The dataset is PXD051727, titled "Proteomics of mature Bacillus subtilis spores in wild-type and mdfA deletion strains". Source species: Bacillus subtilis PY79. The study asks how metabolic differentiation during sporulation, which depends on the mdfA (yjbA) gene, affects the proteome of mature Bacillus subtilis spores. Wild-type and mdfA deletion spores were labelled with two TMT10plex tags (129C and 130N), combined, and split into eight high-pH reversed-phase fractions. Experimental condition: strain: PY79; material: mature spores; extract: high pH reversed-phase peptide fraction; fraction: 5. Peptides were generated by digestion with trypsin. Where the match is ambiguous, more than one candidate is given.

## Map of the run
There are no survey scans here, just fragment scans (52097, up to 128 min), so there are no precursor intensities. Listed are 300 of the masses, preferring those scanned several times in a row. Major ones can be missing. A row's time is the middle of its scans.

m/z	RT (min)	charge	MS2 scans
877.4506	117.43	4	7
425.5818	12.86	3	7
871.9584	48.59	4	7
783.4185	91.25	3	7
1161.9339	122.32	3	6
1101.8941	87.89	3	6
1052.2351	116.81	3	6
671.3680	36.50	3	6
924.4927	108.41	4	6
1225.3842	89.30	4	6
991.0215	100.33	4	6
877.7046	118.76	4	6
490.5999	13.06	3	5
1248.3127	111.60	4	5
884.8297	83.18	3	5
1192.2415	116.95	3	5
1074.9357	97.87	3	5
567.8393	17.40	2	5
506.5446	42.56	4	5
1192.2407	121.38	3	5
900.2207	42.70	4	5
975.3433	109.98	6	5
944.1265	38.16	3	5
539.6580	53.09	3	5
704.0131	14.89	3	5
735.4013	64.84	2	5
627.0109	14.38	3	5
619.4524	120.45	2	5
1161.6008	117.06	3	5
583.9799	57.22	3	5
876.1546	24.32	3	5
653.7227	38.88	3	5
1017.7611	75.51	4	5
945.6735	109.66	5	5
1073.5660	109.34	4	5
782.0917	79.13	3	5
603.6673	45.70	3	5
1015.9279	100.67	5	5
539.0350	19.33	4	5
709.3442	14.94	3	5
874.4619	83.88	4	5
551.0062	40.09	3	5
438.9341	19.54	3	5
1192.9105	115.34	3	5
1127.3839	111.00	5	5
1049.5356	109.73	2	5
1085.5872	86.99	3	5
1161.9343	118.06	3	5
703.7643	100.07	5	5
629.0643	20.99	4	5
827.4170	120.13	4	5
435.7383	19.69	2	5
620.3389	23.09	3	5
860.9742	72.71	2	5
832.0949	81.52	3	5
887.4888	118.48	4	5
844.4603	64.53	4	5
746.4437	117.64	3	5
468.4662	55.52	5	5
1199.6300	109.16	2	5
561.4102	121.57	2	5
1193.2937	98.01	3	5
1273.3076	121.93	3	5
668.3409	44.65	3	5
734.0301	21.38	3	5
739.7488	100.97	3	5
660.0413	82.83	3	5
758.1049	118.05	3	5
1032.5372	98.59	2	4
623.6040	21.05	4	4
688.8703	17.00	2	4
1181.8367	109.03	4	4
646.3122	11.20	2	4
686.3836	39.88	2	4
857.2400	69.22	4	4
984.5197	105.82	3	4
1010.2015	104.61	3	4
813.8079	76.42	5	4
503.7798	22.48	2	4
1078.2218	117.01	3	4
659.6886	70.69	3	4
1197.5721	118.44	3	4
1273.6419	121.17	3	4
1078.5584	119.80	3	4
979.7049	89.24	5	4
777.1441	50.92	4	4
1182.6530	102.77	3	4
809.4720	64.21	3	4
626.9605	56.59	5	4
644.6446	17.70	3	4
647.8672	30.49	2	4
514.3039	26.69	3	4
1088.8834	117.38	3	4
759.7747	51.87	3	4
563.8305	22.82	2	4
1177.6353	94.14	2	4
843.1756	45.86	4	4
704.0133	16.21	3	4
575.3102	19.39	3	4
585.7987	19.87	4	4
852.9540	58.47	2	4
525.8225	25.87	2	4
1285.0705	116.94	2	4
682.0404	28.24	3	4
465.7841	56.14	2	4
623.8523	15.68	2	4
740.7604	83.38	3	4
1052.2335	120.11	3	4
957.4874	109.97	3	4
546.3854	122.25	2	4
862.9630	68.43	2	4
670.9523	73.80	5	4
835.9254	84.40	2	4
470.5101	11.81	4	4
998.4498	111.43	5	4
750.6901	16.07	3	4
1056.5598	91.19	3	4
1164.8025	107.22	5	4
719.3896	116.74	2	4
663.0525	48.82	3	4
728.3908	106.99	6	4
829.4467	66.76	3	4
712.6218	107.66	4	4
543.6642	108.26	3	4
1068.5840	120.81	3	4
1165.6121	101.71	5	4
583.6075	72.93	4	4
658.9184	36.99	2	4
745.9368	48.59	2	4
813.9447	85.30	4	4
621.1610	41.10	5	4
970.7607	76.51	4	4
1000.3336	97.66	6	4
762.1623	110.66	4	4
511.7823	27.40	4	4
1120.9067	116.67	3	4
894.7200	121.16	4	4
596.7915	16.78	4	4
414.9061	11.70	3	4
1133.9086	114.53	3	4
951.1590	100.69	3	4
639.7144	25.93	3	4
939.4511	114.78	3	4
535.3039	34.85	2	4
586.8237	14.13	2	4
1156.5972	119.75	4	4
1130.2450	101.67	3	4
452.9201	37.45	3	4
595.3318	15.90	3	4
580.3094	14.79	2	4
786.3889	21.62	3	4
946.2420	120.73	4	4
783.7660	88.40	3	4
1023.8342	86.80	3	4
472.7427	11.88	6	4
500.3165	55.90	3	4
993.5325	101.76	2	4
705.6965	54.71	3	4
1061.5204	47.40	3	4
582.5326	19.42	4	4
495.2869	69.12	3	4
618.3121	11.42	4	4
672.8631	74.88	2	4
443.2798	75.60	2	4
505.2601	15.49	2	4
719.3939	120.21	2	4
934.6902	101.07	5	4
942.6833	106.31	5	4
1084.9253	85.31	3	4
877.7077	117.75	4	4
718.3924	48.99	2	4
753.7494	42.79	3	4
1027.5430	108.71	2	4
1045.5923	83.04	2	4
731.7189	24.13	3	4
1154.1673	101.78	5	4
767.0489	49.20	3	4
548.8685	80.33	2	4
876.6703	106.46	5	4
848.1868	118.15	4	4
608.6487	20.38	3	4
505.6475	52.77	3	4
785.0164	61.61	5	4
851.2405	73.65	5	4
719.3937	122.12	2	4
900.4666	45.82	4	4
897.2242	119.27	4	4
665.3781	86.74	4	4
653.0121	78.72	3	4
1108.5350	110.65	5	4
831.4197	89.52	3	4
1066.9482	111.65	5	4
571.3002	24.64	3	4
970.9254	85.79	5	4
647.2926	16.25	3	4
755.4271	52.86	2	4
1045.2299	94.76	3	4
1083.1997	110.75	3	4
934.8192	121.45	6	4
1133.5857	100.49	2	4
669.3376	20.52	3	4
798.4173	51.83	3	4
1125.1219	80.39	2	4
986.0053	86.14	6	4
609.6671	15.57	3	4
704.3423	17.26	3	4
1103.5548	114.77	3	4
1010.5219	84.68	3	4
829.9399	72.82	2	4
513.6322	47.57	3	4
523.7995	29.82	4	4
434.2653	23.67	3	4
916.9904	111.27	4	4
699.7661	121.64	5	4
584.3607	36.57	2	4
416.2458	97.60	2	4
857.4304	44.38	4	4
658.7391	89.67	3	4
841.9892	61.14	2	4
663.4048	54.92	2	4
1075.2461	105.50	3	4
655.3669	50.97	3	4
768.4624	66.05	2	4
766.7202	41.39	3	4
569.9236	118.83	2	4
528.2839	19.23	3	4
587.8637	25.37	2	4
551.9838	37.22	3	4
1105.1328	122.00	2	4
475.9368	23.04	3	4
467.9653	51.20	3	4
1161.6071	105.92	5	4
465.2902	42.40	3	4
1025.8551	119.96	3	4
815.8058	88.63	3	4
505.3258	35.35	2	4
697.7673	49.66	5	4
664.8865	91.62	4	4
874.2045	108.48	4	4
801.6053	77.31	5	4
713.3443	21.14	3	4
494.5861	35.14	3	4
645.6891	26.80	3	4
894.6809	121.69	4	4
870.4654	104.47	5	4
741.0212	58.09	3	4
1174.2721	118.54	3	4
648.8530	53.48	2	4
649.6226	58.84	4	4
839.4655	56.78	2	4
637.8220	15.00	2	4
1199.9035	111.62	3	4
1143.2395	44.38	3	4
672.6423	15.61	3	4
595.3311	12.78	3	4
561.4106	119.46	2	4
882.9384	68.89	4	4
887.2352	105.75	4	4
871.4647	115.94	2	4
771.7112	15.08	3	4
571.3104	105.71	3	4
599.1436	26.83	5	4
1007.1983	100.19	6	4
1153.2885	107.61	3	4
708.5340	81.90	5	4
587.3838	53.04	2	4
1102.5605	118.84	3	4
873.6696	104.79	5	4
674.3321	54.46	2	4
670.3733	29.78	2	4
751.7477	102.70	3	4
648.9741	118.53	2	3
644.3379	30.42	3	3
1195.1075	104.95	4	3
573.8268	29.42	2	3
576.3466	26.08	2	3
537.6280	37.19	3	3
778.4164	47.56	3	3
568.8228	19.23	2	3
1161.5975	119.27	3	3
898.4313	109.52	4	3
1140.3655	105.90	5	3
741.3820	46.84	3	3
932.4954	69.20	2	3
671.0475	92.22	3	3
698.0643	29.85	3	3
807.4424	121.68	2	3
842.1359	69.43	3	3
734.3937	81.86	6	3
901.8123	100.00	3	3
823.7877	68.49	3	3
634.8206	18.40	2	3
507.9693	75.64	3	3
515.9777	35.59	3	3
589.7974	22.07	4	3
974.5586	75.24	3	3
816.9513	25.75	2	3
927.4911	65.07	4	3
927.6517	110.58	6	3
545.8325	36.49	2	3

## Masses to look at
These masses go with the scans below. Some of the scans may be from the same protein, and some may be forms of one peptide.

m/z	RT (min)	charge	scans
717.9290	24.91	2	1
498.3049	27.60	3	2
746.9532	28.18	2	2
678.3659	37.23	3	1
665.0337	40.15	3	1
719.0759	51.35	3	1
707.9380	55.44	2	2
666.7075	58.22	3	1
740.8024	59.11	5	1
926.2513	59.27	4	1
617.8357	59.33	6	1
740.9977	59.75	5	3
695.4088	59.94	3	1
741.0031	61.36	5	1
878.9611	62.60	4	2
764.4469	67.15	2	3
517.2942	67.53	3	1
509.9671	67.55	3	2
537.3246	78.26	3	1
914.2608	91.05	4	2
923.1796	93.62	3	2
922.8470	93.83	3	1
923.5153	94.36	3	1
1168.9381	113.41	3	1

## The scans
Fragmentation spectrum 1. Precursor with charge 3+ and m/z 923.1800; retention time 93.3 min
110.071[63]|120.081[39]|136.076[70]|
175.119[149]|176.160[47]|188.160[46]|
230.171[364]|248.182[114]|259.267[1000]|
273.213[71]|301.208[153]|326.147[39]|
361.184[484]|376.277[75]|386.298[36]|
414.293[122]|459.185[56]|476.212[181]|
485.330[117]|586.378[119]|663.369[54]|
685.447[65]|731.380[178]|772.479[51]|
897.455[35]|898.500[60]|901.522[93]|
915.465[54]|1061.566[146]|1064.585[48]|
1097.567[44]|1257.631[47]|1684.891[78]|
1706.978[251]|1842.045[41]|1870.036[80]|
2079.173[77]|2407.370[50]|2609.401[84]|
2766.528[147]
Peptide call: [TMT6plex]-ALATVSEYLGK[TMT6plex]DYPLVIN[Deamidated]GER
Est. probability: 0.99
Source protein: 1-pyrroline-5-carboxylate dehydrogenase 2 (putC, P94391)
Fragment matches: 361.184 [y3], 230.171 [tag ion], 1706.978 [b12], 476.212 [y4], 301.208 [b1], 175.119 [y1], 1061.566 [y9], 414.293 [b2], 586.378 [b4], 485.330 [b3], 901.522 [b7], 1870.036 [b13], 273.213 [a1], 136.076 [Imm-Y], 685.447 [b5], 898.500 [y8], 459.185 [y4-NH3], 772.479 [b6], 2407.370 [b18], 1064.585 [b8], 1842.045 [a13], 386.298 [a2]

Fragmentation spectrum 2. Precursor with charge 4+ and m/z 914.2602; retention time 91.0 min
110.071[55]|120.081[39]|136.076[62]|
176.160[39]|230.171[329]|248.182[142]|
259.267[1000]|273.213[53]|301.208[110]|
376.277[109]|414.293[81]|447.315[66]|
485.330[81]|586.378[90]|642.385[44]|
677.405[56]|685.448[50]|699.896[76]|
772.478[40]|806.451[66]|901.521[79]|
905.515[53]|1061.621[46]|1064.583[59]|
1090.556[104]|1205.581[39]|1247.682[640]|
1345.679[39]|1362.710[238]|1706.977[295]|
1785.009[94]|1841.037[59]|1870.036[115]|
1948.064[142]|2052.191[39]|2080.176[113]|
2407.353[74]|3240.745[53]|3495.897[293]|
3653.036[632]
Compared with scan 1, the neutral mass is about 886.49 Da heavier. Recurring here: that scan's b4, b5, b6, b7, b8, b12, b13 and b18. Moved by the same mass: that scan's y1 to 1061.621 (y7 here), y3 to 1247.682 (y9 here), y4 to 1362.710 (y10 here), y8 to 1785.009 (y14 here), y9 to 1948.064 (y15 here).
Peptide call: [TMT6plex]-ALATVSEYLGK[TMT6plex]DYPLVIN[Deamidated]GERVETEAK[TMT6plex]
Est. probability: 0.99
Source protein: 1-pyrroline-5-carboxylate dehydrogenase 2 (putC, P94391)
Fragment matches: 1247.682 [y9], 230.171 [tag ion], 1706.977 [b12], 1362.710 [y10], 1948.064 [y15], 1870.036 [b13], 2080.176 [b15], 301.208 [b1], 376.277 [y1], 1785.009 [y14], 586.378 [b4], 414.293 [b2], 485.330 [b3], 901.521 [b7], 2407.353 [b18], 447.315 [y2], 806.451 [y5], 136.076 [Imm-Y], 1064.583 [b8], 677.405 [y4], 273.213 [a1], 3240.745 [y25], 905.515 [y6], 685.448 [b5], 1061.621 [y7], 772.478 [b6], 1345.679 [y10-NH3], 2052.191 [a15]

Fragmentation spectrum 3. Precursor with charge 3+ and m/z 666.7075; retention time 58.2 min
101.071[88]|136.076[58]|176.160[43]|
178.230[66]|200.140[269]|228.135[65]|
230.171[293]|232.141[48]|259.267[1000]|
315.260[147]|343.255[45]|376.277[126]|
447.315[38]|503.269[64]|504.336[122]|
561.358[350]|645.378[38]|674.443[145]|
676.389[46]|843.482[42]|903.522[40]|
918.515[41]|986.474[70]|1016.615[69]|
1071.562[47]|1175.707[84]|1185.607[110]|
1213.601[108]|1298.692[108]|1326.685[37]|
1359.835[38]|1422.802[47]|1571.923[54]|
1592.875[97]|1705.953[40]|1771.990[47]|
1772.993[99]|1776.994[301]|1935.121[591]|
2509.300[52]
Peptide call: [TMT6plex]-IM[Oxidation]SYIEIGK[TMT6plex]QEGR
Est. probability: 0.90
Source protein: 1-pyrroline-5-carboxylate dehydrogenase 2 (putC, P94391)
Fragment matches: 230.171 [tag ion], 315.260 [a1], 101.071 [Imm-Q], 1016.615 [y7], 136.076 [Imm-Y], 232.141 [y2], 676.389 [b4-CH4SO], 343.255 [b1], 918.515 [b6-CH4SO], 903.522 [y6], 645.378 [parent-CH4SO+++]

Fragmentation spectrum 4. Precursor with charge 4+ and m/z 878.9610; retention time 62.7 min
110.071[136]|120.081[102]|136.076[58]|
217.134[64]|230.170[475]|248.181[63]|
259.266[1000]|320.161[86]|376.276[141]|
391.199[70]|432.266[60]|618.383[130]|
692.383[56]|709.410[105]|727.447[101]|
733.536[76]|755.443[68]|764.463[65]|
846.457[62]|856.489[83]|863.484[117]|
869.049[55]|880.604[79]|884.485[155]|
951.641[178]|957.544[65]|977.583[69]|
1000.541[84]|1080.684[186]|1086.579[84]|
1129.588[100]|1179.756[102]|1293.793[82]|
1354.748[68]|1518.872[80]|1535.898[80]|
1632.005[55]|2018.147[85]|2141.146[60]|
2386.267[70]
Peptide call: [Acetyl]-TTPYK[TMT6plex]HEPFTNFQDQNNVEAFK[TMT6plex]K[TMT6plex]
Est. probability: 0.90
Source protein: 1-pyrroline-5-carboxylate dehydrogenase 2 (putC, P94391)
Fragment matches: 230.170 [tag ion], 1080.684 [y5], 951.641 [y4], 884.485 [internal PYK[TMT6plex]HE], 376.276 [y1], 110.071 [Imm-H], 618.383 [internal PYK[TMT6plex]], 120.081 [Imm-F], 1179.756 [y6], 1293.793 [y7], 1518.872 [y9-NH3], 1535.898 [y9], 880.604 [y3], 733.536 [y2], 755.443 [internal PYK[TMT6plex]H], 2141.146 [y14], 136.076 [Imm-Y]

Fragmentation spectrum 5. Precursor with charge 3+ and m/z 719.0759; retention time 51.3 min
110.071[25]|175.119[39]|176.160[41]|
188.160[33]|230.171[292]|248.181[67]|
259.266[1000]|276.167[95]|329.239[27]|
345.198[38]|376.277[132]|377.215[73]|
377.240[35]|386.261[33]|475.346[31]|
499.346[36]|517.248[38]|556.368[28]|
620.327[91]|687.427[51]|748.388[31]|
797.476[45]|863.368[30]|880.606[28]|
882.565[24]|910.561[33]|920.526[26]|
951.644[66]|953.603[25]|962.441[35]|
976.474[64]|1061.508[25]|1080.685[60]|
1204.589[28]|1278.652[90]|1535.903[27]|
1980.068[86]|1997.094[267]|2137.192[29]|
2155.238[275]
Relative to scan 4, this peptide measures about 1357.61 Da lighter. Recurring here: scan 4's y1, y3, y4, y5 and y9.
Peptide call: [TMT6plex]-FQDQNNVEAFK[TMT6plex]K[TMT6plex]
Est. probability: 0.99
Source protein: 1-pyrroline-5-carboxylate dehydrogenase 2 (putC, P94391)
Fragment matches: 230.171 [tag ion], 376.277 [y1], 620.327 [b3], 951.644 [y4], 976.474 [b6], 1080.685 [y5], 377.240 [b1], 748.388 [b4], 880.606 [y3], 1204.589 [b8], 1535.903 [y9]

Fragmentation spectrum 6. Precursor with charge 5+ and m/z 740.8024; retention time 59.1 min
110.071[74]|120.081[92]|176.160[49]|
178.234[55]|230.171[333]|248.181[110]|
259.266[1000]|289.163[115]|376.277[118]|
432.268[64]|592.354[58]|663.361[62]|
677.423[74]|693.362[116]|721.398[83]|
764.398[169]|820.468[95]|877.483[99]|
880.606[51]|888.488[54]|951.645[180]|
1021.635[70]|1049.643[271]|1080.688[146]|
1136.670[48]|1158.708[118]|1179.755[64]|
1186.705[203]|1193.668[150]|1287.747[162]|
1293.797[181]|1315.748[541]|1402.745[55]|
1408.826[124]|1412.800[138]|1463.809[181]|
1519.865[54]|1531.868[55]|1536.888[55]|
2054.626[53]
Compared with scan 4, the neutral mass is about 187.16 Da heavier. The peaks in common include scan 4's y1, y3, y4, y5, y6 and y7.
Peptide call: [TMT6plex]-TTPYK[TMT6plex]HEPFTNFQDQNNVEAFK[TMT6plex]K[TMT6plex]
Est. probability: 0.99
Source protein: 1-pyrroline-5-carboxylate dehydrogenase 2 (putC, P94391)
Fragment matches: 1315.748 [b7], 230.171 [tag ion], 1049.643 [b5], 1186.705 [b6], 1293.797 [y7], 951.645 [y4], 1287.747 [a7], 1080.688 [y5], 1412.800 [b8], 376.277 [y1], 1158.708 [a6], 120.081 [Imm-F], 110.071 [Imm-H], 432.268 [b2], 1179.755 [y6], 880.606 [y3]

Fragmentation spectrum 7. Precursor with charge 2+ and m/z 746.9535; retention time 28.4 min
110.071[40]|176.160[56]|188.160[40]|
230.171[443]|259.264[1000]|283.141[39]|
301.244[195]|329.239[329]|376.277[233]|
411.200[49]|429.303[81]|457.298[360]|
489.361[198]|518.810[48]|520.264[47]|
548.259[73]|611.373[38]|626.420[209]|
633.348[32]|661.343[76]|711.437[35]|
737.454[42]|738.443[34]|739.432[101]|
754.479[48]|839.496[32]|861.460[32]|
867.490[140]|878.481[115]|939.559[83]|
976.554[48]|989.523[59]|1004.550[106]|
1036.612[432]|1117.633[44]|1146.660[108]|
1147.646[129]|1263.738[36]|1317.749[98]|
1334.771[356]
Peptide call: [TMT6plex]-VQPGQQHLK[TMT6plex]
Est. probability: 0.99
Source protein: 1-pyrroline-5-carboxylate dehydrogenase 2 (putC, P94391)
Fragment matches: 230.171 [tag ion], 1036.612 [y7], 457.298 [b2], 329.239 [b1], 376.277 [y1], 626.420 [y3], 489.361 [y2], 301.244 [a1], 867.490 [b6], 1147.646 [y8-NH3], 1004.550 [b7], 739.432 [b5], 939.559 [y6], 429.303 [a2], 661.343 [internal PGQQHL], 548.259 [internal PGQQH], 411.200 [internal QPGQ], 754.479 [y4], 518.810 [y7++], 976.554 [a7], 1117.633 [b8], 737.454 [y4-NH3], 110.071 [Imm-H], 283.141 [internal QPG], 611.373 [b4], 711.437 [a5], 738.443 [parent-NH3++], 839.496 [a6]

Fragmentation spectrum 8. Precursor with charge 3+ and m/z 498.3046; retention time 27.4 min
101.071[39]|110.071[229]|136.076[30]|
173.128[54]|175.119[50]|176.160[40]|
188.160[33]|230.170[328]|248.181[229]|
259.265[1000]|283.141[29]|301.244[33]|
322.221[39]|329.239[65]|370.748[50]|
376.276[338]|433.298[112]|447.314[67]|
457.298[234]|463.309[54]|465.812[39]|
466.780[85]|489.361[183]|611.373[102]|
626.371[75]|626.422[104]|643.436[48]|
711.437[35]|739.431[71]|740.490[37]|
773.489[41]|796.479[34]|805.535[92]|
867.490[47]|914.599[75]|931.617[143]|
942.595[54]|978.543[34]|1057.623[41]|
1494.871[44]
Same neutral mass as scan 7, in a different charge state. Shared peaks include scan 7's b1, b2, b4, b5, b6, y1, y2 and y3.
Peptide call: [TMT6plex]-VQPGQQHLK[TMT6plex]
Est. probability: 0.99
Source protein: 1-pyrroline-5-carboxylate dehydrogenase 2 (putC, P94391)
Fragment matches: 376.276 [y1], 230.170 [tag ion], 457.298 [b2], 110.071 [Imm-H], 489.361 [y2], 626.422 [y3], 611.373 [b4], 739.431 [b5], 329.239 [b1], 867.490 [b6], 101.071 [Imm-Q], 711.437 [a5], 301.244 [a1], 283.141 [internal QPG]

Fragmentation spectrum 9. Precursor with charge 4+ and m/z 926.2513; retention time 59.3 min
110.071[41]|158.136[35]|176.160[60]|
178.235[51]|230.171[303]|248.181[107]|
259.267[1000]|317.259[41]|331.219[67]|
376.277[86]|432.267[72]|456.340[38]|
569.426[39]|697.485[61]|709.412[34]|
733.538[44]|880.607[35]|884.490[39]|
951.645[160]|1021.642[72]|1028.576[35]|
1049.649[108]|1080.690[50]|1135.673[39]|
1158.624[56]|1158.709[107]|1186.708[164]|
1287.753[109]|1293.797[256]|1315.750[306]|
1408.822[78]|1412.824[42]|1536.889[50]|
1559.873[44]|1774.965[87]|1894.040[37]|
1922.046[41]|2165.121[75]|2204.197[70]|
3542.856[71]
Peptide call: [TMT6plex]-TTPYK[TMT6plex]HEPFTNFQDQN[Deamidated]NVEAFK[TMT6plex]K[TMT6plex] isolated at M+1
Est. probability: 0.90
Source protein: 1-pyrroline-5-carboxylate dehydrogenase 2 (putC, P94391)
Fragment matches: 1315.750 [b7], 230.171 [tag ion], 1293.797 [y7], 1186.708 [b6], 951.645 [y4], 1287.753 [a7], 1049.649 [b5], 1158.709 [a6], 1774.965 [b11], 376.277 [y1], 1408.822 [y8], 2165.121 [b14], 432.267 [b2], 331.219 [b1], 1536.889 [y9], 1080.690 [y5], 733.538 [y2], 1559.873 [b9], 1922.046 [b12], 110.071 [Imm-H], 884.490 [internal PYK[TMT6plex]HE], 1894.040 [a12], 880.607 [y3]

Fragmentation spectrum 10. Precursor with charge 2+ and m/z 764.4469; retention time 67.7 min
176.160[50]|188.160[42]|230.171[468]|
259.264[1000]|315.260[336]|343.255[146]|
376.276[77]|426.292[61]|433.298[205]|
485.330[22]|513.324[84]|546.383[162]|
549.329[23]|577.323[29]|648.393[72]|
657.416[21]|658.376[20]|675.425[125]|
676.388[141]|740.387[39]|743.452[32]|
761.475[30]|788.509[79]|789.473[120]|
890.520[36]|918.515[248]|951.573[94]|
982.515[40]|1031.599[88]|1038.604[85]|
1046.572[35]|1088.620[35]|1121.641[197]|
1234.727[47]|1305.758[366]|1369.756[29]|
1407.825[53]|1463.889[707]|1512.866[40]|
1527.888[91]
Compared with scan 3, this peptide measures about 470.22 Da lighter. Recurring here: scan 3's b1. Shifted by that mass: scan 3's y6 to 433.298 (y2 here), y7 to 546.383 (y3 here).
Peptide call: [TMT6plex]-IM[Oxidation]SYIEIGK[TMT6plex]
Est. probability: 0.99
Source protein: 1-pyrroline-5-carboxylate dehydrogenase 2 (putC, P94391)
Fragment matches: 230.171 [tag ion], 315.260 [a1], 918.515 [b6-CH4SO], 433.298 [y2], 1121.641 [y8-CH4SO], 546.383 [y3], 343.255 [b1], 676.388 [b4-CH4SO], 675.425 [y4], 789.473 [b5-CH4SO], 951.573 [y6], 1527.888 [parent], 1031.599 [b7-CH4SO], 1038.604 [y7], 513.324 [b3-CH4SO], 788.509 [y5], 376.276 [y1], 426.292 [b2-CH4SO], 982.515 [b6], 740.387 [b4], 1088.620 [b8-CH4SO], 577.323 [b3], 549.329 [a3], 657.416 [y4-H2O]

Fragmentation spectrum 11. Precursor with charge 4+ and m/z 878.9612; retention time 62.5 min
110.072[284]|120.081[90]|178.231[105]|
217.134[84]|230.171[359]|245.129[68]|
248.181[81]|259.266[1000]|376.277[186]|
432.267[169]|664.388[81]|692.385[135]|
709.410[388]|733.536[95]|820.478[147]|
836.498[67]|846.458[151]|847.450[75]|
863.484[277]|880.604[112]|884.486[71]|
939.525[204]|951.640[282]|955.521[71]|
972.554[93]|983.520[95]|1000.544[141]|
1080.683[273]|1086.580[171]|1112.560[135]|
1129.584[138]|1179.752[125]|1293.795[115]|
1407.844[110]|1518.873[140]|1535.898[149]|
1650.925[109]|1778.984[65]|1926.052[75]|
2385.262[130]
Same precursor as scan 4 and at about the same time. The peaks in common include that scan's y1, y2, y3, y4, y5, y6, y7 and y9.
Peptide call: [Acetyl]-TTPYK[TMT6plex]HEPFTNFQDQNNVEAFK[TMT6plex]K[TMT6plex]
Est. probability: 0.90
Source protein: 1-pyrroline-5-carboxylate dehydrogenase 2 (putC, P94391)
Fragment matches: 230.171 [tag ion], 110.072 [Imm-H], 951.640 [y4], 1080.683 [y5], 376.277 [y1], 1535.898 [y9], 1518.873 [y9-NH3], 2385.262 [y16], 1179.752 [y6], 1293.795 [y7], 880.604 [y3], 1407.844 [y8], 1650.925 [y10], 733.536 [y2], 120.081 [Imm-F], 1926.052 [y12], 884.486 [internal PYK[TMT6plex]HE], 1778.984 [y11]

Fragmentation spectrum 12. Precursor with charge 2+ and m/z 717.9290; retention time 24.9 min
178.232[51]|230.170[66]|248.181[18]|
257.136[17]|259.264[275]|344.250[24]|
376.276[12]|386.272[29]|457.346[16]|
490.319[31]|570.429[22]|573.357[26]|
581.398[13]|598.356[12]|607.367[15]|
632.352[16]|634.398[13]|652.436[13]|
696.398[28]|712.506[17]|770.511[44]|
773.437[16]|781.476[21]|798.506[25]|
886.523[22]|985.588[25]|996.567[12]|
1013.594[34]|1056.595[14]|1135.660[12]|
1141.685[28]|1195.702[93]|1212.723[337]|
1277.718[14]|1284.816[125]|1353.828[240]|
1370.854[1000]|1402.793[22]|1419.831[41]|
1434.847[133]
Peptide call: [TMT6plex]-RVIAEM[Oxidation]GGK[TMT6plex]
Est. probability: 0.90
Source protein: 1-pyrroline-5-carboxylate dehydrogenase 2 (putC, P94391) (or a close relative)
Fragment matches: 1434.847 [parent], 230.170 [tag ion], 770.511 [a5], 490.319 [y3], 386.272 [b1], 573.357 [y4-CH4SO], 798.506 [b5], 985.588 [y8-CH4SO], 886.523 [y7-CH4SO], 570.429 [a3], 781.476 [b5-NH3], 457.346 [a2], 773.437 [y6-CH4SO], 581.398 [b3-NH3], 652.436 [b4-NH3], 376.276 [y1]

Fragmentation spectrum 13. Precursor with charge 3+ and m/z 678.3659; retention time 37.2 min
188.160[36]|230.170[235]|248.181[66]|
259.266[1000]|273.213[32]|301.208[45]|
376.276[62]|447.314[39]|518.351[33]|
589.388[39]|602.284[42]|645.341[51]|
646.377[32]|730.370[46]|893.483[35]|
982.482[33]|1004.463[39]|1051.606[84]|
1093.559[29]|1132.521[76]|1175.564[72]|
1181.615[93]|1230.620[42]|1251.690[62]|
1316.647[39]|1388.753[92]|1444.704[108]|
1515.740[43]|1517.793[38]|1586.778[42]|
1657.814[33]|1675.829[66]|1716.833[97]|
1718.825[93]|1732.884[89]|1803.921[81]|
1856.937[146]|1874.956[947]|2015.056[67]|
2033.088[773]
Peptide call: [TMT6plex]-ASQEHAEQAIQAAAK[TMT6plex] with a sodium ion in place of a proton (+21.982 Da) (unlocalised)
Est. probability: 0.90
Source protein: 1-pyrroline-5-carboxylate dehydrogenase 2 (putC, P94391)
Fragment matches: 2033.088 [parent], 230.170 [tag ion], 1444.704 [b11], 1388.753 [y11], 1732.884 [y14], 1132.521 [b8], 376.276 [y1], 1251.690 [y10], 645.341 [b4], 301.208 [b1], 1515.740 [b12], 1586.778 [b13], 602.284 [b9++], 1316.647 [b10], 447.314 [y2], 1004.463 [b7], 589.388 [y4], 1517.793 [y12], 518.351 [y3], 1657.814 [b14], 273.213 [a1]

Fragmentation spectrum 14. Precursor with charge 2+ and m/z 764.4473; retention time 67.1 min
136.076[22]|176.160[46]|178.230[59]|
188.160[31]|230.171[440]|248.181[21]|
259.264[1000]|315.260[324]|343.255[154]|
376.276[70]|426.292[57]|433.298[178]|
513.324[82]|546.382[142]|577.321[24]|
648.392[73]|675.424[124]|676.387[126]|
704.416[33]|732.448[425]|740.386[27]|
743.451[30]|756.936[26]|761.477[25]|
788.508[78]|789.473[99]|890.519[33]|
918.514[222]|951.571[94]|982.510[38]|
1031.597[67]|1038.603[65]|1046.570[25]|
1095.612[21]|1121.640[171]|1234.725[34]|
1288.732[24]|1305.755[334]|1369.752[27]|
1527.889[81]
The same precursor as scan 10. Recurring here: scan 10's b6, y1, y2, y3, y4, y5, y6 and y7.
Peptide call: [TMT6plex]-IM[Oxidation]SYIEIGK[TMT6plex]
Est. probability: 0.99
Source protein: 1-pyrroline-5-carboxylate dehydrogenase 2 (putC, P94391)
Fragment matches: 230.171 [tag ion], 732.448 [parent-CH4SO++], 315.260 [a1], 918.514 [b6-CH4SO], 433.298 [y2], 1121.640 [y8-CH4SO], 343.255 [b1], 546.382 [y3], 676.387 [b4-CH4SO], 675.424 [y4], 789.473 [b5-CH4SO], 951.571 [y6], 513.324 [b3-CH4SO], 1527.889 [parent], 788.508 [y5], 376.276 [y1], 1031.597 [b7-CH4SO], 1038.603 [y7], 426.292 [b2-CH4SO], 982.510 [b6], 740.386 [b4], 577.321 [b3], 136.076 [Imm-Y]

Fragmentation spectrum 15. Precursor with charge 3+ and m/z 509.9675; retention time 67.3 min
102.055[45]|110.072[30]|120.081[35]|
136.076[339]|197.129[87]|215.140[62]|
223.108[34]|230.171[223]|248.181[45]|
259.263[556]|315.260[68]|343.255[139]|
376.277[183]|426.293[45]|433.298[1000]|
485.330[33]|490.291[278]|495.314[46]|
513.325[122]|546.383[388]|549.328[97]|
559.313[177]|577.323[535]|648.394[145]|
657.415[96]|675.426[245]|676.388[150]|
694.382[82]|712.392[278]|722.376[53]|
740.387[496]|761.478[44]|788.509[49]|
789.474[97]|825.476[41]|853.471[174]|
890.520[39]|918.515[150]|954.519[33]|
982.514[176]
The same neutral mass as scan 14, at another charge and at about the same time. The peaks in common include scan 14's b3, b4, b6, y1, y2, y3, y4 and y5.
Peptide call: [TMT6plex]-IM[Oxidation]SYIEIGK[TMT6plex]
Est. probability: 0.99
Source protein: 1-pyrroline-5-carboxylate dehydrogenase 2 (putC, P94391)
Fragment matches: 433.298 [y2], 577.323 [b3], 740.387 [b4], 546.383 [y3], 136.076 [Imm-Y], 490.291 [b2], 712.392 [a4], 675.426 [y4], 230.171 [tag ion], 376.277 [y1], 559.313 [b3-H2O], 982.514 [b6], 853.471 [b5], 918.515 [b6-CH4SO], 676.388 [b4-CH4SO], 343.255 [b1], 513.325 [b3-CH4SO], 549.328 [a3], 789.474 [b5-CH4SO], 657.415 [y4-H2O], 315.260 [a1], 722.376 [b4-H2O], 788.509 [y5], 102.055 [Imm-E], 426.293 [b2-CH4SO], 825.476 [a5], 954.519 [a6]

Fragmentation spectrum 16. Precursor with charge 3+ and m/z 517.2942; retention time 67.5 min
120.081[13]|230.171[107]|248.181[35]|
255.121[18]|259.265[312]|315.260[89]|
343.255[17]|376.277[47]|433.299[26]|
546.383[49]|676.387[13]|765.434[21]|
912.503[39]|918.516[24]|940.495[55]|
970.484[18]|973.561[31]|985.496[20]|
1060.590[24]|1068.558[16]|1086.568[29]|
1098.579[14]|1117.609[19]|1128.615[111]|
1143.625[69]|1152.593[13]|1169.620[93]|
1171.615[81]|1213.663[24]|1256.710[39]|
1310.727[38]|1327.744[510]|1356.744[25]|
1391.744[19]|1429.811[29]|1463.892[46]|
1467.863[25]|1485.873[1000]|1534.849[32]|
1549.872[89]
Peptide call: [TMT6plex]-IM[Oxidation]SYIEIGK[TMT6plex] with a sodium ion in place of a proton (+21.982 Da) (unlocalised)
Est. probability: 0.40
Source protein: 1-pyrroline-5-carboxylate dehydrogenase 2 (putC, P94391), if the peptide is right
Fragment matches: 230.171 [tag ion], 315.260 [a1], 1549.872 [parent], 1143.625 [y8-CH4SO], 940.495 [b6-CH4SO], 546.383 [y3], 376.277 [y1], 973.561 [y6], 433.299 [y2], 1060.590 [y7], 343.255 [b1], 676.387 [b4-CH4SO]

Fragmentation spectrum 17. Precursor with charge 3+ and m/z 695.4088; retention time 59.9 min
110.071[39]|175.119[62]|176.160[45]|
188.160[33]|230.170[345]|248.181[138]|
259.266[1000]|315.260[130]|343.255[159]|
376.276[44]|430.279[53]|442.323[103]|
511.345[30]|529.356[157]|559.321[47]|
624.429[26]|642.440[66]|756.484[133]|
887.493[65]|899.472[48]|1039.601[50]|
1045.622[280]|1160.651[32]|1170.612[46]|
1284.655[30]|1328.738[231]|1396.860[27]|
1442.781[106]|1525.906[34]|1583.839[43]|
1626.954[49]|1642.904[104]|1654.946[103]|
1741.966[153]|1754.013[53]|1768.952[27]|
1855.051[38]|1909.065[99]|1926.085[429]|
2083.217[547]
Peptide call: [TMT6plex]-IVSINPADK[TMT6plex]EEVVGR
Est. probability: 0.99
Source protein: 1-pyrroline-5-carboxylate dehydrogenase 2 (putC, P94391)
Fragment matches: 230.170 [tag ion], 1045.622 [y7], 1328.738 [y10], 343.255 [b1], 529.356 [b3], 1741.966 [y14], 756.484 [b5], 315.260 [a1], 1442.781 [y11], 1642.904 [y13], 442.323 [b2], 1654.946 [b11], 642.440 [b4], 175.119 [y1], 430.279 [y4], 1754.013 [b12], 1039.601 [b8], 1626.954 [a11], 899.472 [internal PADK[TMT6plex]EE], 559.321 [y5], 1525.906 [b10], 1160.651 [y8], 511.345 [b3-H2O], 1396.860 [b9], 624.429 [b4-H2O]

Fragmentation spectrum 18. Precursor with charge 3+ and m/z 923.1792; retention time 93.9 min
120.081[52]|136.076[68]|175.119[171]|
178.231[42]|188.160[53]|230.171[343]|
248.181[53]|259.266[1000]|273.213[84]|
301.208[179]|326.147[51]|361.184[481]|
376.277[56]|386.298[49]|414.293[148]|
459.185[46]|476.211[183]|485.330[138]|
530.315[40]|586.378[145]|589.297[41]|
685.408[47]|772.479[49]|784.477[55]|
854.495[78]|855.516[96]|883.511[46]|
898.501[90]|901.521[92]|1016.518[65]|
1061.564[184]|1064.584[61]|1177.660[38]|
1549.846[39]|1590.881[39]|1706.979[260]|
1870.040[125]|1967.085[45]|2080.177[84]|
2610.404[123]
Same precursor as scan 1. Shared peaks include scan 1's b8, b12, b13, y1, y3, y4, y8 and y9.
Peptide call: [TMT6plex]-ALATVSEYLGK[TMT6plex]DYPLVIN[Deamidated]GER
Est. probability: 0.99
Source protein: 1-pyrroline-5-carboxylate dehydrogenase 2 (putC, P94391)
Fragment matches: 361.184 [y3], 230.171 [tag ion], 1706.979 [b12], 1061.564 [y9], 476.211 [y4], 301.208 [b1], 175.119 [y1], 414.293 [b2], 586.378 [b4], 485.330 [b3], 1870.040 [b13], 901.521 [b7], 898.501 [y8], 2080.177 [b15], 273.213 [a1], 136.076 [Imm-Y], 1064.584 [b8], 386.298 [a2], 772.479 [b6], 459.185 [y4-NH3], 883.511 [b7-H2O], 1967.085 [b14], 589.297 [y5], 530.315 [internal GK[TMT6plex]D], 1590.881 [y12], 1177.660 [b9]

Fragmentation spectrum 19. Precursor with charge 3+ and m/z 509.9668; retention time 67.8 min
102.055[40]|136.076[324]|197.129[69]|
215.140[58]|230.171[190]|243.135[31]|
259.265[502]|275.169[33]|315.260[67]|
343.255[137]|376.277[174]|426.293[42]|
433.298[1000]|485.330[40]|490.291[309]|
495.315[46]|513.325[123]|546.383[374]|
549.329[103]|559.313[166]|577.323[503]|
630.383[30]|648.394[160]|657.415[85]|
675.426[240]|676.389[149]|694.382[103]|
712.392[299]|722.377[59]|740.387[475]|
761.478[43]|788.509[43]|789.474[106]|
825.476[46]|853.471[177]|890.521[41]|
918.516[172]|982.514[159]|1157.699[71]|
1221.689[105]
Same neutral mass as scan 10, in a different charge state and at about the same time. Recurring here: that scan's b3, b4, b6, y1, y2, y3, y4 and y5.
Peptide call: [TMT6plex]-IM[Oxidation]SYIEIGK[TMT6plex]
Est. probability: 0.99
Source protein: 1-pyrroline-5-carboxylate dehydrogenase 2 (putC, P94391)
Fragment matches: 433.298 [y2], 577.323 [b3], 740.387 [b4], 546.383 [y3], 136.076 [Imm-Y], 490.291 [b2], 712.392 [a4], 675.426 [y4], 230.171 [tag ion], 853.471 [b5], 376.277 [y1], 918.516 [b6-CH4SO], 559.313 [b3-H2O], 982.514 [b6], 676.389 [b4-CH4SO], 343.255 [b1], 513.325 [b3-CH4SO], 789.474 [b5-CH4SO], 549.329 [a3], 657.415 [y4-H2O], 315.260 [a1], 722.377 [b4-H2O], 215.140 [internal IE-CO], 825.476 [a5], 788.509 [y5], 426.293 [b2-CH4SO], 102.055 [Imm-E], 243.135 [internal IE]

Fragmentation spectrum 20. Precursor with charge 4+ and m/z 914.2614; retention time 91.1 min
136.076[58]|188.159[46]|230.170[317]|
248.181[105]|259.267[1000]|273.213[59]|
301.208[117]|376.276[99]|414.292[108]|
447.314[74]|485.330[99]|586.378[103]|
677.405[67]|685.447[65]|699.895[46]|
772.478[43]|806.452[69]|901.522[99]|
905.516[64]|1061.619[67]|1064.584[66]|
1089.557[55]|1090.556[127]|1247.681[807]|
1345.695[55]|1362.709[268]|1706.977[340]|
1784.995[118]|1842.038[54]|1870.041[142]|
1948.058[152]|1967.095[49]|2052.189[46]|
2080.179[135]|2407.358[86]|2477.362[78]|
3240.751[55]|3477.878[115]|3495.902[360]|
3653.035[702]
Same precursor as scan 2 and at about the same time. The peaks in common include scan 2's y5, y6, y7, y9, y10, y14, y15 and y25.
Peptide call: [TMT6plex]-ALATVSEYLGK[TMT6plex]DYPLVIN[Deamidated]GERVETEAK[TMT6plex]
Est. probability: 0.99
Source protein: 1-pyrroline-5-carboxylate dehydrogenase 2 (putC, P94391)
Fragment matches: 1247.681 [y9], 1706.977 [b12], 230.170 [tag ion], 1362.709 [y10], 1948.058 [y15], 1870.041 [b13], 2080.179 [b15], 1784.995 [y14], 301.208 [b1], 414.292 [b2], 586.378 [b4], 901.522 [b7], 376.276 [y1], 485.330 [b3], 2407.358 [b18], 2477.362 [y18], 447.314 [y2], 806.452 [y5], 677.405 [y4], 1061.619 [y7], 1064.584 [b8], 685.447 [b5], 905.516 [y6], 273.213 [a1], 136.076 [Imm-Y], 3240.751 [y25], 1842.038 [a13], 1967.095 [b14], 2052.189 [a15], 772.478 [b6]

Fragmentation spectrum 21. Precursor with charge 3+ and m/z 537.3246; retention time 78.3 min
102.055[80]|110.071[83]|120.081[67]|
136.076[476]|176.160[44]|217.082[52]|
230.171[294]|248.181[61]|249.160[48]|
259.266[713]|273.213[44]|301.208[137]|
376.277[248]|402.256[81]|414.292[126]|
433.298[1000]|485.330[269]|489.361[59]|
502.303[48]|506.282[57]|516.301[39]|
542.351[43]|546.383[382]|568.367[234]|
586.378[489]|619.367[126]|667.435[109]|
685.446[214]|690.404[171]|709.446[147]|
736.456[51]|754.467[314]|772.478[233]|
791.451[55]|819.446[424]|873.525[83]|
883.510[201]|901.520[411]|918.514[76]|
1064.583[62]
Against scan 18, the neutral mass is about 1157.56 Da lighter. Recurring here: that scan's b1, b2, b3, b4, b6, b7 and b8.
Peptide call: [TMT6plex]-ALATVSEYLGK[TMT6plex]
Est. probability: 0.99
Source protein: 1-pyrroline-5-carboxylate dehydrogenase 2 (putC, P94391)
Fragment matches: 433.298 [y2], 586.378 [b4], 136.076 [Imm-Y], 901.520 [b7], 546.383 [y3], 754.467 [b6-H2O], 230.171 [tag ion], 485.330 [b3], 376.277 [y1], 568.367 [b4-H2O], 772.478 [b6], 685.446 [b5], 883.510 [b7-H2O], 709.446 [y4], 301.208 [b1], 414.292 [b2], 667.435 [b5-H2O], 873.525 [a7], 102.055 [Imm-E], 1064.583 [b8], 217.082 [internal SE], 273.213 [a1]

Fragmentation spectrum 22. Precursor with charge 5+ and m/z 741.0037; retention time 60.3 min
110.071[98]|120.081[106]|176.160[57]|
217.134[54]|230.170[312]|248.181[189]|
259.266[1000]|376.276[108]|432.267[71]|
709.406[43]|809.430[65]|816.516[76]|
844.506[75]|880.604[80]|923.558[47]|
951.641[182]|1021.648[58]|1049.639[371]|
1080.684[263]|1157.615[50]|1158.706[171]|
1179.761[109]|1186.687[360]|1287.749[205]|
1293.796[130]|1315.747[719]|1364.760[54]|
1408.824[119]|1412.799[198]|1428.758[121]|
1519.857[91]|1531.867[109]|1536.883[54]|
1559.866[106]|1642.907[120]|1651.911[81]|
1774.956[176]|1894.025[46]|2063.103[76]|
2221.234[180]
Relative to scan 6, this peptide measures about 1.01 Da heavier. Shared peaks include scan 6's b7, b8, y1, y3, y4, y5, y6 and y7.
Peptide call: [TMT6plex]-TTPYK[TMT6plex]HEPFTNFQDQN[Deamidated]NVEAFK[TMT6plex]K[TMT6plex]
Est. probability: 0.85
Competing matches: [TMT6plex]-TTPYK[TMT6plex]HEPFTNFQDQNN[Deamidated]VEAFK[TMT6plex]K[TMT6plex] [0.10]
Source protein: 1-pyrroline-5-carboxylate dehydrogenase 2 (putC, P94391)
Fragment matches (first sequence): 1315.747 [b7], 1049.639 [b5], 230.170 [tag ion], 1080.684 [y5], 1287.749 [a7], 1412.799 [b8], 951.641 [y4], 1774.956 [b11], 1293.796 [y7], 1642.907 [b10-H2O], 1408.824 [y8], 1531.867 [a9], 1179.761 [y6], 376.276 [y1], 120.081 [Imm-F], 1559.866 [b9], 110.071 [Imm-H], 1519.857 [y9-NH3], 1651.911 [y10], 880.604 [y3], 432.267 [b2], 1021.648 [a5], 1536.883 [y9]

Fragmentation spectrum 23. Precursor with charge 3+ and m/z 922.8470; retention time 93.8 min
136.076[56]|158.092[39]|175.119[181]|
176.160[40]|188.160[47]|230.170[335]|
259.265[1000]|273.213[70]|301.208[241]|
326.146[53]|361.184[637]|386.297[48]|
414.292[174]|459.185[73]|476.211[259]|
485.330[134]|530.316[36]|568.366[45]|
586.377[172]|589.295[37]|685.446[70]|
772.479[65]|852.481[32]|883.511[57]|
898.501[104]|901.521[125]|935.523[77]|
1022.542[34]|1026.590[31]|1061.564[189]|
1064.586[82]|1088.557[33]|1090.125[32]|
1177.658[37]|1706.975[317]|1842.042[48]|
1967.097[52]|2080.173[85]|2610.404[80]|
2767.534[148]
Against scan 18, the neutral mass is about 1.00 Da lighter. Shared peaks include scan 18's b7, b8, b9, b12, b14, b15, y1 and y3.
Peptide call: [TMT6plex]-ALATVSEYLGK[TMT6plex]DYPLVINGER
Est. probability: 0.90
Source protein: 1-pyrroline-5-carboxylate dehydrogenase 2 (putC, P94391)
Fragment matches: 361.184 [y3], 230.170 [tag ion], 1706.975 [b12], 301.208 [b1], 175.119 [y1], 414.292 [b2], 586.377 [b4], 485.330 [b3], 901.521 [b7], 2080.173 [b15], 1064.586 [b8], 935.523 [b13++], 685.446 [b5], 273.213 [a1], 772.479 [b6], 883.511 [b7-H2O], 136.076 [Imm-Y], 1967.097 [b14], 386.297 [a2], 568.366 [b4-H2O], 158.092 [y1-NH3], 1177.658 [b9], 530.316 [internal GK[TMT6plex]D], 1090.125 [b16++]

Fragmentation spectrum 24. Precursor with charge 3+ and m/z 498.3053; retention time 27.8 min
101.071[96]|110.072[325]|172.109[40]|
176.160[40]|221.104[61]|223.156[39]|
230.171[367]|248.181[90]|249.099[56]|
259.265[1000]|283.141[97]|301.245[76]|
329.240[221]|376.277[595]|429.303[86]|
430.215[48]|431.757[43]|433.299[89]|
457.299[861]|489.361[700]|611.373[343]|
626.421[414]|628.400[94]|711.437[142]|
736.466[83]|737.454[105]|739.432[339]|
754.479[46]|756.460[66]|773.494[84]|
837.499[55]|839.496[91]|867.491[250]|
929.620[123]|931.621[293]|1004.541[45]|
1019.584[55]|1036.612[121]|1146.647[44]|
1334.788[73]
The same neutral mass as scan 7, in a different charge state. Recurring here: scan 7's b4, b5, b6, y1, y2, y3, y4 and y7.
Peptide call: [TMT6plex]-VQPGQQHLK[TMT6plex]
Est. probability: 0.99
Source protein: 1-pyrroline-5-carboxylate dehydrogenase 2 (putC, P94391)
Fragment matches: 457.299 [b2], 489.361 [y2], 376.277 [y1], 626.421 [y3], 230.171 [tag ion], 611.373 [b4], 739.432 [b5], 110.072 [Imm-H], 867.491 [b6], 329.240 [b1], 711.437 [a5], 1036.612 [y7], 737.454 [y4-NH3], 283.141 [internal QPG], 101.071 [Imm-Q], 839.496 [a6], 429.303 [a2], 736.466 [y4-H2O], 301.245 [a1], 1019.584 [y7-NH3], 754.479 [y4]

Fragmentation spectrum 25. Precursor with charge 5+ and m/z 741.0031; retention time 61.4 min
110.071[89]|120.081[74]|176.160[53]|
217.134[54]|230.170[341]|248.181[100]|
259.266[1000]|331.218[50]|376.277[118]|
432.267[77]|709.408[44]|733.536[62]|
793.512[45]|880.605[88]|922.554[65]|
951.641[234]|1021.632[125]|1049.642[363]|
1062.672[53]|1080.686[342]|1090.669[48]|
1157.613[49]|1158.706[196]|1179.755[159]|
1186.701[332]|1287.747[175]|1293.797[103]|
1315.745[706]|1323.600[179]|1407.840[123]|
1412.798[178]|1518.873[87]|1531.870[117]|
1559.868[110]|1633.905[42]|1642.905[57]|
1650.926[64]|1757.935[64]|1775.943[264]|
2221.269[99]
Same precursor as scan 22. A modification may sit on another residue here, which would move the fragments between the two sites. Shared peaks include scan 22's b8, b9, y1, y3, y4, y5, y6 and y7.
Peptide call: [TMT6plex]-TTPYK[TMT6plex]HEPFTN[Deamidated]FQDQNNVEAFK[TMT6plex]K[TMT6plex]
Est. probability: 0.85
Competing matches: [TMT6plex]-TTPYK[TMT6plex]HEPFTNFQDQNNVEAFK[TMT6plex]K[TMT6plex] isolated at M+1 [0.10]
Source protein: 1-pyrroline-5-carboxylate dehydrogenase 2 (putC, P94391)
Fragment matches (first sequence): 1315.745 [b7], 1049.642 [b5], 1080.686 [y5], 230.170 [tag ion], 1186.701 [b6], 1775.943 [b11], 951.641 [y4], 1158.706 [a6], 1412.798 [b8], 1287.747 [a7], 1179.755 [y6], 1407.840 [y8], 376.277 [y1], 1531.870 [a9], 1559.868 [b9], 1293.797 [y7], 110.071 [Imm-H], 880.605 [y3], 1518.873 [y9-NH3], 432.267 [b2], 120.081 [Imm-F], 1757.935 [b11-H2O], 1650.926 [y10], 733.536 [y2], 1642.905 [b10-H2O], 1062.672 [y5-H2O], 331.218 [b1], 1633.905 [y10-NH3]

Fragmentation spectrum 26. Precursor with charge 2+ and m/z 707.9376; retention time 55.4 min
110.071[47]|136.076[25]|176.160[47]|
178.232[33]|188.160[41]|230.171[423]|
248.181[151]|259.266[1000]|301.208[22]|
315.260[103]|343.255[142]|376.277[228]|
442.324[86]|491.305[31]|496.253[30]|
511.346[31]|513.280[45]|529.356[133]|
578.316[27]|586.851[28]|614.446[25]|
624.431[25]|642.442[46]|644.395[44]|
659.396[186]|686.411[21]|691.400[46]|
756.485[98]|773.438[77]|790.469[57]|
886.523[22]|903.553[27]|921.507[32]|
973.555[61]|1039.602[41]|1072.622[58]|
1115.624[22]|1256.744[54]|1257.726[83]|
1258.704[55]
Against scan 17, this peptide measures about 669.34 Da lighter. Recurring here: that scan's b1, b2, b3, b4, b5 and b8. Moved by the same mass: that scan's y7 to 376.277 (y1 here), y8 to 491.305 (y2 here), y10 to 659.396 (y4 here), y11 to 773.438 (y5 here), y13 to 973.555 (y7 here).
Peptide call: [TMT6plex]-IVSINPADK[TMT6plex]
Est. probability: 0.99
Source protein: 1-pyrroline-5-carboxylate dehydrogenase 2 (putC, P94391)
Fragment matches: 230.171 [tag ion], 376.277 [y1], 659.396 [y4], 343.255 [b1], 529.356 [b3], 315.260 [a1], 756.485 [b5], 442.324 [b2], 773.438 [y5], 973.555 [y7], 1072.622 [y8], 642.442 [b4], 1039.602 [b8], 511.346 [b3-H2O], 491.305 [y2], 614.446 [a4], 624.431 [b4-H2O], 886.523 [y6]
Likely interfering peptide: [TMT6plex]-AYNLVIPPSGR [z=2] - 513.280 [y5], 578.316 [b3], 691.400 [b4], 790.469 [b5], 903.553 [b6], 1115.624 [y10]

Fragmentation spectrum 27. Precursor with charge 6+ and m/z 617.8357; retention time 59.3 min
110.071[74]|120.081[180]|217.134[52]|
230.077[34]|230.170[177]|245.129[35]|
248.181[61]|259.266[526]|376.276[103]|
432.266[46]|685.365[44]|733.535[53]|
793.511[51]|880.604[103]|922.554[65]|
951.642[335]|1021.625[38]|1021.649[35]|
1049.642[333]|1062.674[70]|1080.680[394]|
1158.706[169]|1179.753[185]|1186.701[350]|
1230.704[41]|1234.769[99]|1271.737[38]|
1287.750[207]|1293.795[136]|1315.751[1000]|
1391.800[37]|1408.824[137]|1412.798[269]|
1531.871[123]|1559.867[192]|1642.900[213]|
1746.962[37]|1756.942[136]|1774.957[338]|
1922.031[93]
Peptide call: [TMT6plex]-TTPYK[TMT6plex]HEPFTNFQDQN[Deamidated]NVEAFK[TMT6plex]K[TMT6plex] isolated at M+1
Est. probability: 0.80
Source protein: 1-pyrroline-5-carboxylate dehydrogenase 2 (putC, P94391), if the peptide is right
Fragment matches: 1315.751 [b7], 1080.680 [y5], 1186.701 [b6], 1774.957 [b11], 951.642 [y4], 1049.642 [b5], 1412.798 [b8], 1642.900 [b10-H2O], 1287.750 [a7], 1559.867 [b9], 1179.753 [y6], 120.081 [Imm-F], 230.170 [tag ion], 1158.706 [a6], 1408.824 [y8], 1293.795 [y7], 1756.942 [b11-H2O], 1531.871 [a9], 880.604 [y3], 376.276 [y1], 1922.031 [b12], 110.071 [Imm-H], 1062.674 [y5-H2O], 733.535 [y2], 217.134 [internal PF-CO], 432.266 [b2], 1391.800 [y8-NH3], 1746.962 [a11], 1021.649 [a5], 245.129 [internal PF], 230.077 [internal N[Deamidated]N]

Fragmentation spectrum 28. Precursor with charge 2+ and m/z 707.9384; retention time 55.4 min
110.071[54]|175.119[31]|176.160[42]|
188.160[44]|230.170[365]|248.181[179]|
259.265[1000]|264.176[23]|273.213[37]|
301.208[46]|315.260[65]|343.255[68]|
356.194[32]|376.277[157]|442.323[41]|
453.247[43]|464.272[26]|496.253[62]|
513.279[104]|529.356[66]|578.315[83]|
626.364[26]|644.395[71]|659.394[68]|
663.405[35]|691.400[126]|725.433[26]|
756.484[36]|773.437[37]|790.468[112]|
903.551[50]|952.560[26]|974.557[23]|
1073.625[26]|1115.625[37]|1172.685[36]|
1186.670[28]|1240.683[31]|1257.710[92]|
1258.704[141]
The same precursor as scan 26 and at about the same time. Recurring here: scan 26's b1, b2, b3, b5, y1, y4 and y5.
Peptide call: [TMT6plex]-IVSINPADK[TMT6plex]
Est. probability: 0.90
Source protein: 1-pyrroline-5-carboxylate dehydrogenase 2 (putC, P94391)
Fragment matches: 230.170 [tag ion], 376.277 [y1], 659.394 [y4], 343.255 [b1], 529.356 [b3], 315.260 [a1], 442.323 [b2], 773.437 [y5], 756.484 [b5]
Likely interfering peptide: [TMT6plex]-AYNLVIPPSGR [z=2] - 175.119 [y1], 464.272 [b2], 513.279 [y5], 578.315 [b3], 626.364 [y6], 691.400 [b4], 725.433 [y7], 790.468 [b5], 903.551 [b6], 952.560 [y9], 1115.625 [y10]

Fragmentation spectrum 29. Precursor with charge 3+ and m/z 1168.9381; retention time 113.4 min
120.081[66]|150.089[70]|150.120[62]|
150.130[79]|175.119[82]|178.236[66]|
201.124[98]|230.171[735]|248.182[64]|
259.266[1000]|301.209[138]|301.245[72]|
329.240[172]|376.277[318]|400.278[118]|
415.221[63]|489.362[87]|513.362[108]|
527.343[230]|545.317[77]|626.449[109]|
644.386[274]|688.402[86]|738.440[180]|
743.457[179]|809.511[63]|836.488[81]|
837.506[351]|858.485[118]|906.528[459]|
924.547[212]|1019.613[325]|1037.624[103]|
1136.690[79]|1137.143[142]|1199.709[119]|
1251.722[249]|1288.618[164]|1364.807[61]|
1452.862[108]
Peptide call: [TMT6plex]-DTVVVDEDADIELAAQSIFTSAFGFAGQK[TMT6plex] isolated at M+2
Est. probability: 0.85
Source protein: 1-pyrroline-5-carboxylate dehydrogenase 2 (putC, P94391)
Fragment matches: 230.171 [tag ion], 376.277 [y1], 644.386 [b4], 743.457 [b5], 1288.618 [b10], 858.485 [b6], 836.488 [y6], 545.317 [b3], 120.081 [Imm-F]

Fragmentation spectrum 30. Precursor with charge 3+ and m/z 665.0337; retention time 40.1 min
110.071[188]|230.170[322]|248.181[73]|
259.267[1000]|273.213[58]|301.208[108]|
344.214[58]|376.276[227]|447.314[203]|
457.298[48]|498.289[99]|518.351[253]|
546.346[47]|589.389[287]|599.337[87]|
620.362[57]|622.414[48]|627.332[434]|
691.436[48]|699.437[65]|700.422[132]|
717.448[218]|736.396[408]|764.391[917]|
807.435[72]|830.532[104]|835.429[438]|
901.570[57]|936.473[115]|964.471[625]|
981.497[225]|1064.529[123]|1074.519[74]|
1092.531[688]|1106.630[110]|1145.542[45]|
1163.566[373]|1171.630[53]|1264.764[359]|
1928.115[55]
Relative to scan 13, the neutral mass is about 40.00 Da lighter. The peaks in common include scan 13's b1, y1, y2, y3 and y4. Shifted by that mass: that scan's b7 to 964.471, b8 to 1092.531.
Peptide call: [TMT6plex]-AS[Dehydrated]QEHAEQAIQAAAK[TMT6plex]
Est. probability: 0.75
Competing matches: [TMT6plex]-ASQE[Dehydrated]HAEQAIQAAAK[TMT6plex] [0.15]
Source protein: 1-pyrroline-5-carboxylate dehydrogenase 2 (putC, P94391)
Fragment matches (first sequence): 764.391 [b5], 1092.531 [b8], 964.471 [b7], 835.429 [b6], 627.332 [b4], 736.396 [a5], 1163.566 [b9], 230.170 [tag ion], 589.389 [y4], 518.351 [y3], 376.276 [y1], 717.448 [y5], 447.314 [y2], 110.071 [Imm-H], 700.422 [y5-NH3], 1064.529 [a8], 936.473 [a7], 301.208 [b1], 830.532 [y6], 498.289 [b3], 599.337 [a4], 1074.519 [b8-H2O], 807.435 [a6], 273.213 [a1], 901.570 [y7]

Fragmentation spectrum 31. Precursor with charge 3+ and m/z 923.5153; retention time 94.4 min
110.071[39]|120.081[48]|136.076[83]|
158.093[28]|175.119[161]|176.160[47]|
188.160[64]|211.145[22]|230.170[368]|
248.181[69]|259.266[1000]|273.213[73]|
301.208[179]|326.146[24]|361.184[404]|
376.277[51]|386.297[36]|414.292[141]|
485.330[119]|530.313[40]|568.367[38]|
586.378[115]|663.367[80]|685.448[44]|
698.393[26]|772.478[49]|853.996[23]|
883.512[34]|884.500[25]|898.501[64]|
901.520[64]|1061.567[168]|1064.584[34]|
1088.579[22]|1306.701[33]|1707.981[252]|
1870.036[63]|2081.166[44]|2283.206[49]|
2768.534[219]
Peptide call: [TMT6plex]-ALATVSEYLGK[TMT6plex]DYPLVIN[Deamidated]GER isolated at M+1
Est. probability: 0.90
Source protein: 1-pyrroline-5-carboxylate dehydrogenase 2 (putC, P94391)
Fragment matches: 361.184 [y3], 230.170 [tag ion], 301.208 [b1], 1061.567 [y9], 175.119 [y1], 414.292 [b2], 485.330 [b3], 586.378 [b4], 136.076 [Imm-Y], 273.213 [a1], 898.501 [y8], 901.520 [b7], 1870.036 [b13], 2283.206 [y18], 772.478 [b6], 685.448 [b5], 530.313 [internal GK[TMT6plex]D], 568.367 [b4-H2O], 386.297 [a2], 883.512 [b7-H2O], 1064.584 [b8], 158.093 [y1-NH3], 853.996 [b12++], 211.145 [internal PL]

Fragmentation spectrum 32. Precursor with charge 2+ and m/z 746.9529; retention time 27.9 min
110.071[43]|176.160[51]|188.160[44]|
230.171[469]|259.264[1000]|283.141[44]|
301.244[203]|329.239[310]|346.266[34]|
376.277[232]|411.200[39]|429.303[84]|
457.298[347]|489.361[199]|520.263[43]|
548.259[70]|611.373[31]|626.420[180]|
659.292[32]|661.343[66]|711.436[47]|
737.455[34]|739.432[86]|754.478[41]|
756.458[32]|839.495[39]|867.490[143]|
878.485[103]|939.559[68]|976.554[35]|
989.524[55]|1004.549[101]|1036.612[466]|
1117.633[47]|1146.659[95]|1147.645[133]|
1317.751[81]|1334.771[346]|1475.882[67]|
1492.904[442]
Same neutral mass as scan 8, at another charge and at about the same time. The peaks in common include that scan's b1, b2, b4, b5, b6, y1, y2 and y3.
Peptide call: [TMT6plex]-VQPGQQHLK[TMT6plex]
Est. probability: 0.99
Source protein: 1-pyrroline-5-carboxylate dehydrogenase 2 (putC, P94391)
Fragment matches: 230.171 [tag ion], 1036.612 [y7], 1492.904 [parent], 457.298 [b2], 329.239 [b1], 376.277 [y1], 301.244 [a1], 489.361 [y2], 626.420 [y3], 867.490 [b6], 1147.645 [y8-NH3], 1004.549 [b7], 739.432 [b5], 429.303 [a2], 548.259 [internal PGQQH], 939.559 [y6], 661.343 [internal PGQQHL], 1117.633 [b8], 711.436 [a5], 283.141 [internal QPG], 110.071 [Imm-H], 754.478 [y4], 411.200 [internal QPGQ], 839.495 [a6], 976.554 [a7], 737.455 [y4-NH3], 611.373 [b4]

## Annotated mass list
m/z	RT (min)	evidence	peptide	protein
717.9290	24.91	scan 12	[TMT6plex]-RVIAEM[Oxidation]GGK[TMT6plex]	putC (or a close relative)
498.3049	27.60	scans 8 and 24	[TMT6plex]-VQPGQQHLK[TMT6plex]	putC
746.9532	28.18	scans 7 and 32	[TMT6plex]-VQPGQQHLK[TMT6plex]	putC
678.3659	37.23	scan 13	[TMT6plex]-ASQEHAEQAIQAAAK[TMT6plex] with a sodium ion in place of a proton (+21.982 Da) (unlocalised)	putC
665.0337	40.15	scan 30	[TMT6plex]-AS[Dehydrated]QEHAEQAIQAAAK[TMT6plex] (site uncertain)	putC
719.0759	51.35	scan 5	[TMT6plex]-FQDQNNVEAFK[TMT6plex]K[TMT6plex]	putC
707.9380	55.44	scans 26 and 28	[TMT6plex]-IVSINPADK[TMT6plex]	putC
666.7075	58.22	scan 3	[TMT6plex]-IM[Oxidation]SYIEIGK[TMT6plex]QEGR	putC
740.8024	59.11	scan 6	[TMT6plex]-TTPYK[TMT6plex]HEPFTNFQDQNNVEAFK[TMT6plex]K[TMT6plex]	putC
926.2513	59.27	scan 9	[TMT6plex]-TTPYK[TMT6plex]HEPFTNFQDQN[Deamidated]NVEAFK[TMT6plex]K[TMT6plex] isolated at M+1	putC
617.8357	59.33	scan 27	[TMT6plex]-TTPYK[TMT6plex]HEPFTNFQDQN[Deamidated]NVEAFK[TMT6plex]K[TMT6plex] isolated at M+1 (uncertain)	putC, if the peptide is right
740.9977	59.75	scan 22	[TMT6plex]-TTPYK[TMT6plex]HEPFTNFQDQN[Deamidated]NVEAFK[TMT6plex]K[TMT6plex] (site uncertain)	putC
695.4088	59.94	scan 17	[TMT6plex]-IVSINPADK[TMT6plex]EEVVGR	putC
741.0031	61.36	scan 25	[TMT6plex]-TTPYK[TMT6plex]HEPFTN[Deamidated]FQDQNNVEAFK[TMT6plex]K[TMT6plex]	putC
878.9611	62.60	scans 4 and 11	[Acetyl]-TTPYK[TMT6plex]HEPFTNFQDQNNVEAFK[TMT6plex]K[TMT6plex]	putC
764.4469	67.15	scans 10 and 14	[TMT6plex]-IM[Oxidation]SYIEIGK[TMT6plex]	putC
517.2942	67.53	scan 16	[TMT6plex]-IM[Oxidation]SYIEIGK[TMT6plex] + a sodium ion in place of a proton (+21.982 Da) (site open) (only a guess)	putC, if the peptide is right
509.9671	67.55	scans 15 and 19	[TMT6plex]-IM[Oxidation]SYIEIGK[TMT6plex]	putC
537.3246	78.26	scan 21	[TMT6plex]-ALATVSEYLGK[TMT6plex]	putC
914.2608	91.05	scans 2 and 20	[TMT6plex]-ALATVSEYLGK[TMT6plex]DYPLVIN[Deamidated]GERVETEAK[TMT6plex]	putC
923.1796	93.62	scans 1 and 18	[TMT6plex]-ALATVSEYLGK[TMT6plex]DYPLVIN[Deamidated]GER	putC
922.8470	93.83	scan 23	[TMT6plex]-ALATVSEYLGK[TMT6plex]DYPLVINGER	putC
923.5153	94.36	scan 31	[TMT6plex]-ALATVSEYLGK[TMT6plex]DYPLVIN[Deamidated]GER isolated at M+1	putC
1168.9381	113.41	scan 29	[TMT6plex]-DTVVVDEDADIELAAQSIFTSAFGFAGQK[TMT6plex] isolated at M+2	putC

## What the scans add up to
- Scans 1, 2, 3, 4, 5, 6, 7, 8, 9, 10, 11, 12, 13, 14, 15, 17, 18, 19, 20, 21, 22, 23, 24, 25, 26, 28, 29, 30, 31 and 32: 13 peptides of 1-pyrroline-5-carboxylate dehydrogenase 2 (putC, P94391). These scans cover residues 2-66, 70-84, 273-319 and 371-383 of its 515 residues. 1 of the peptides could also come from a close relative. Scans 16 and 27 may belong here too.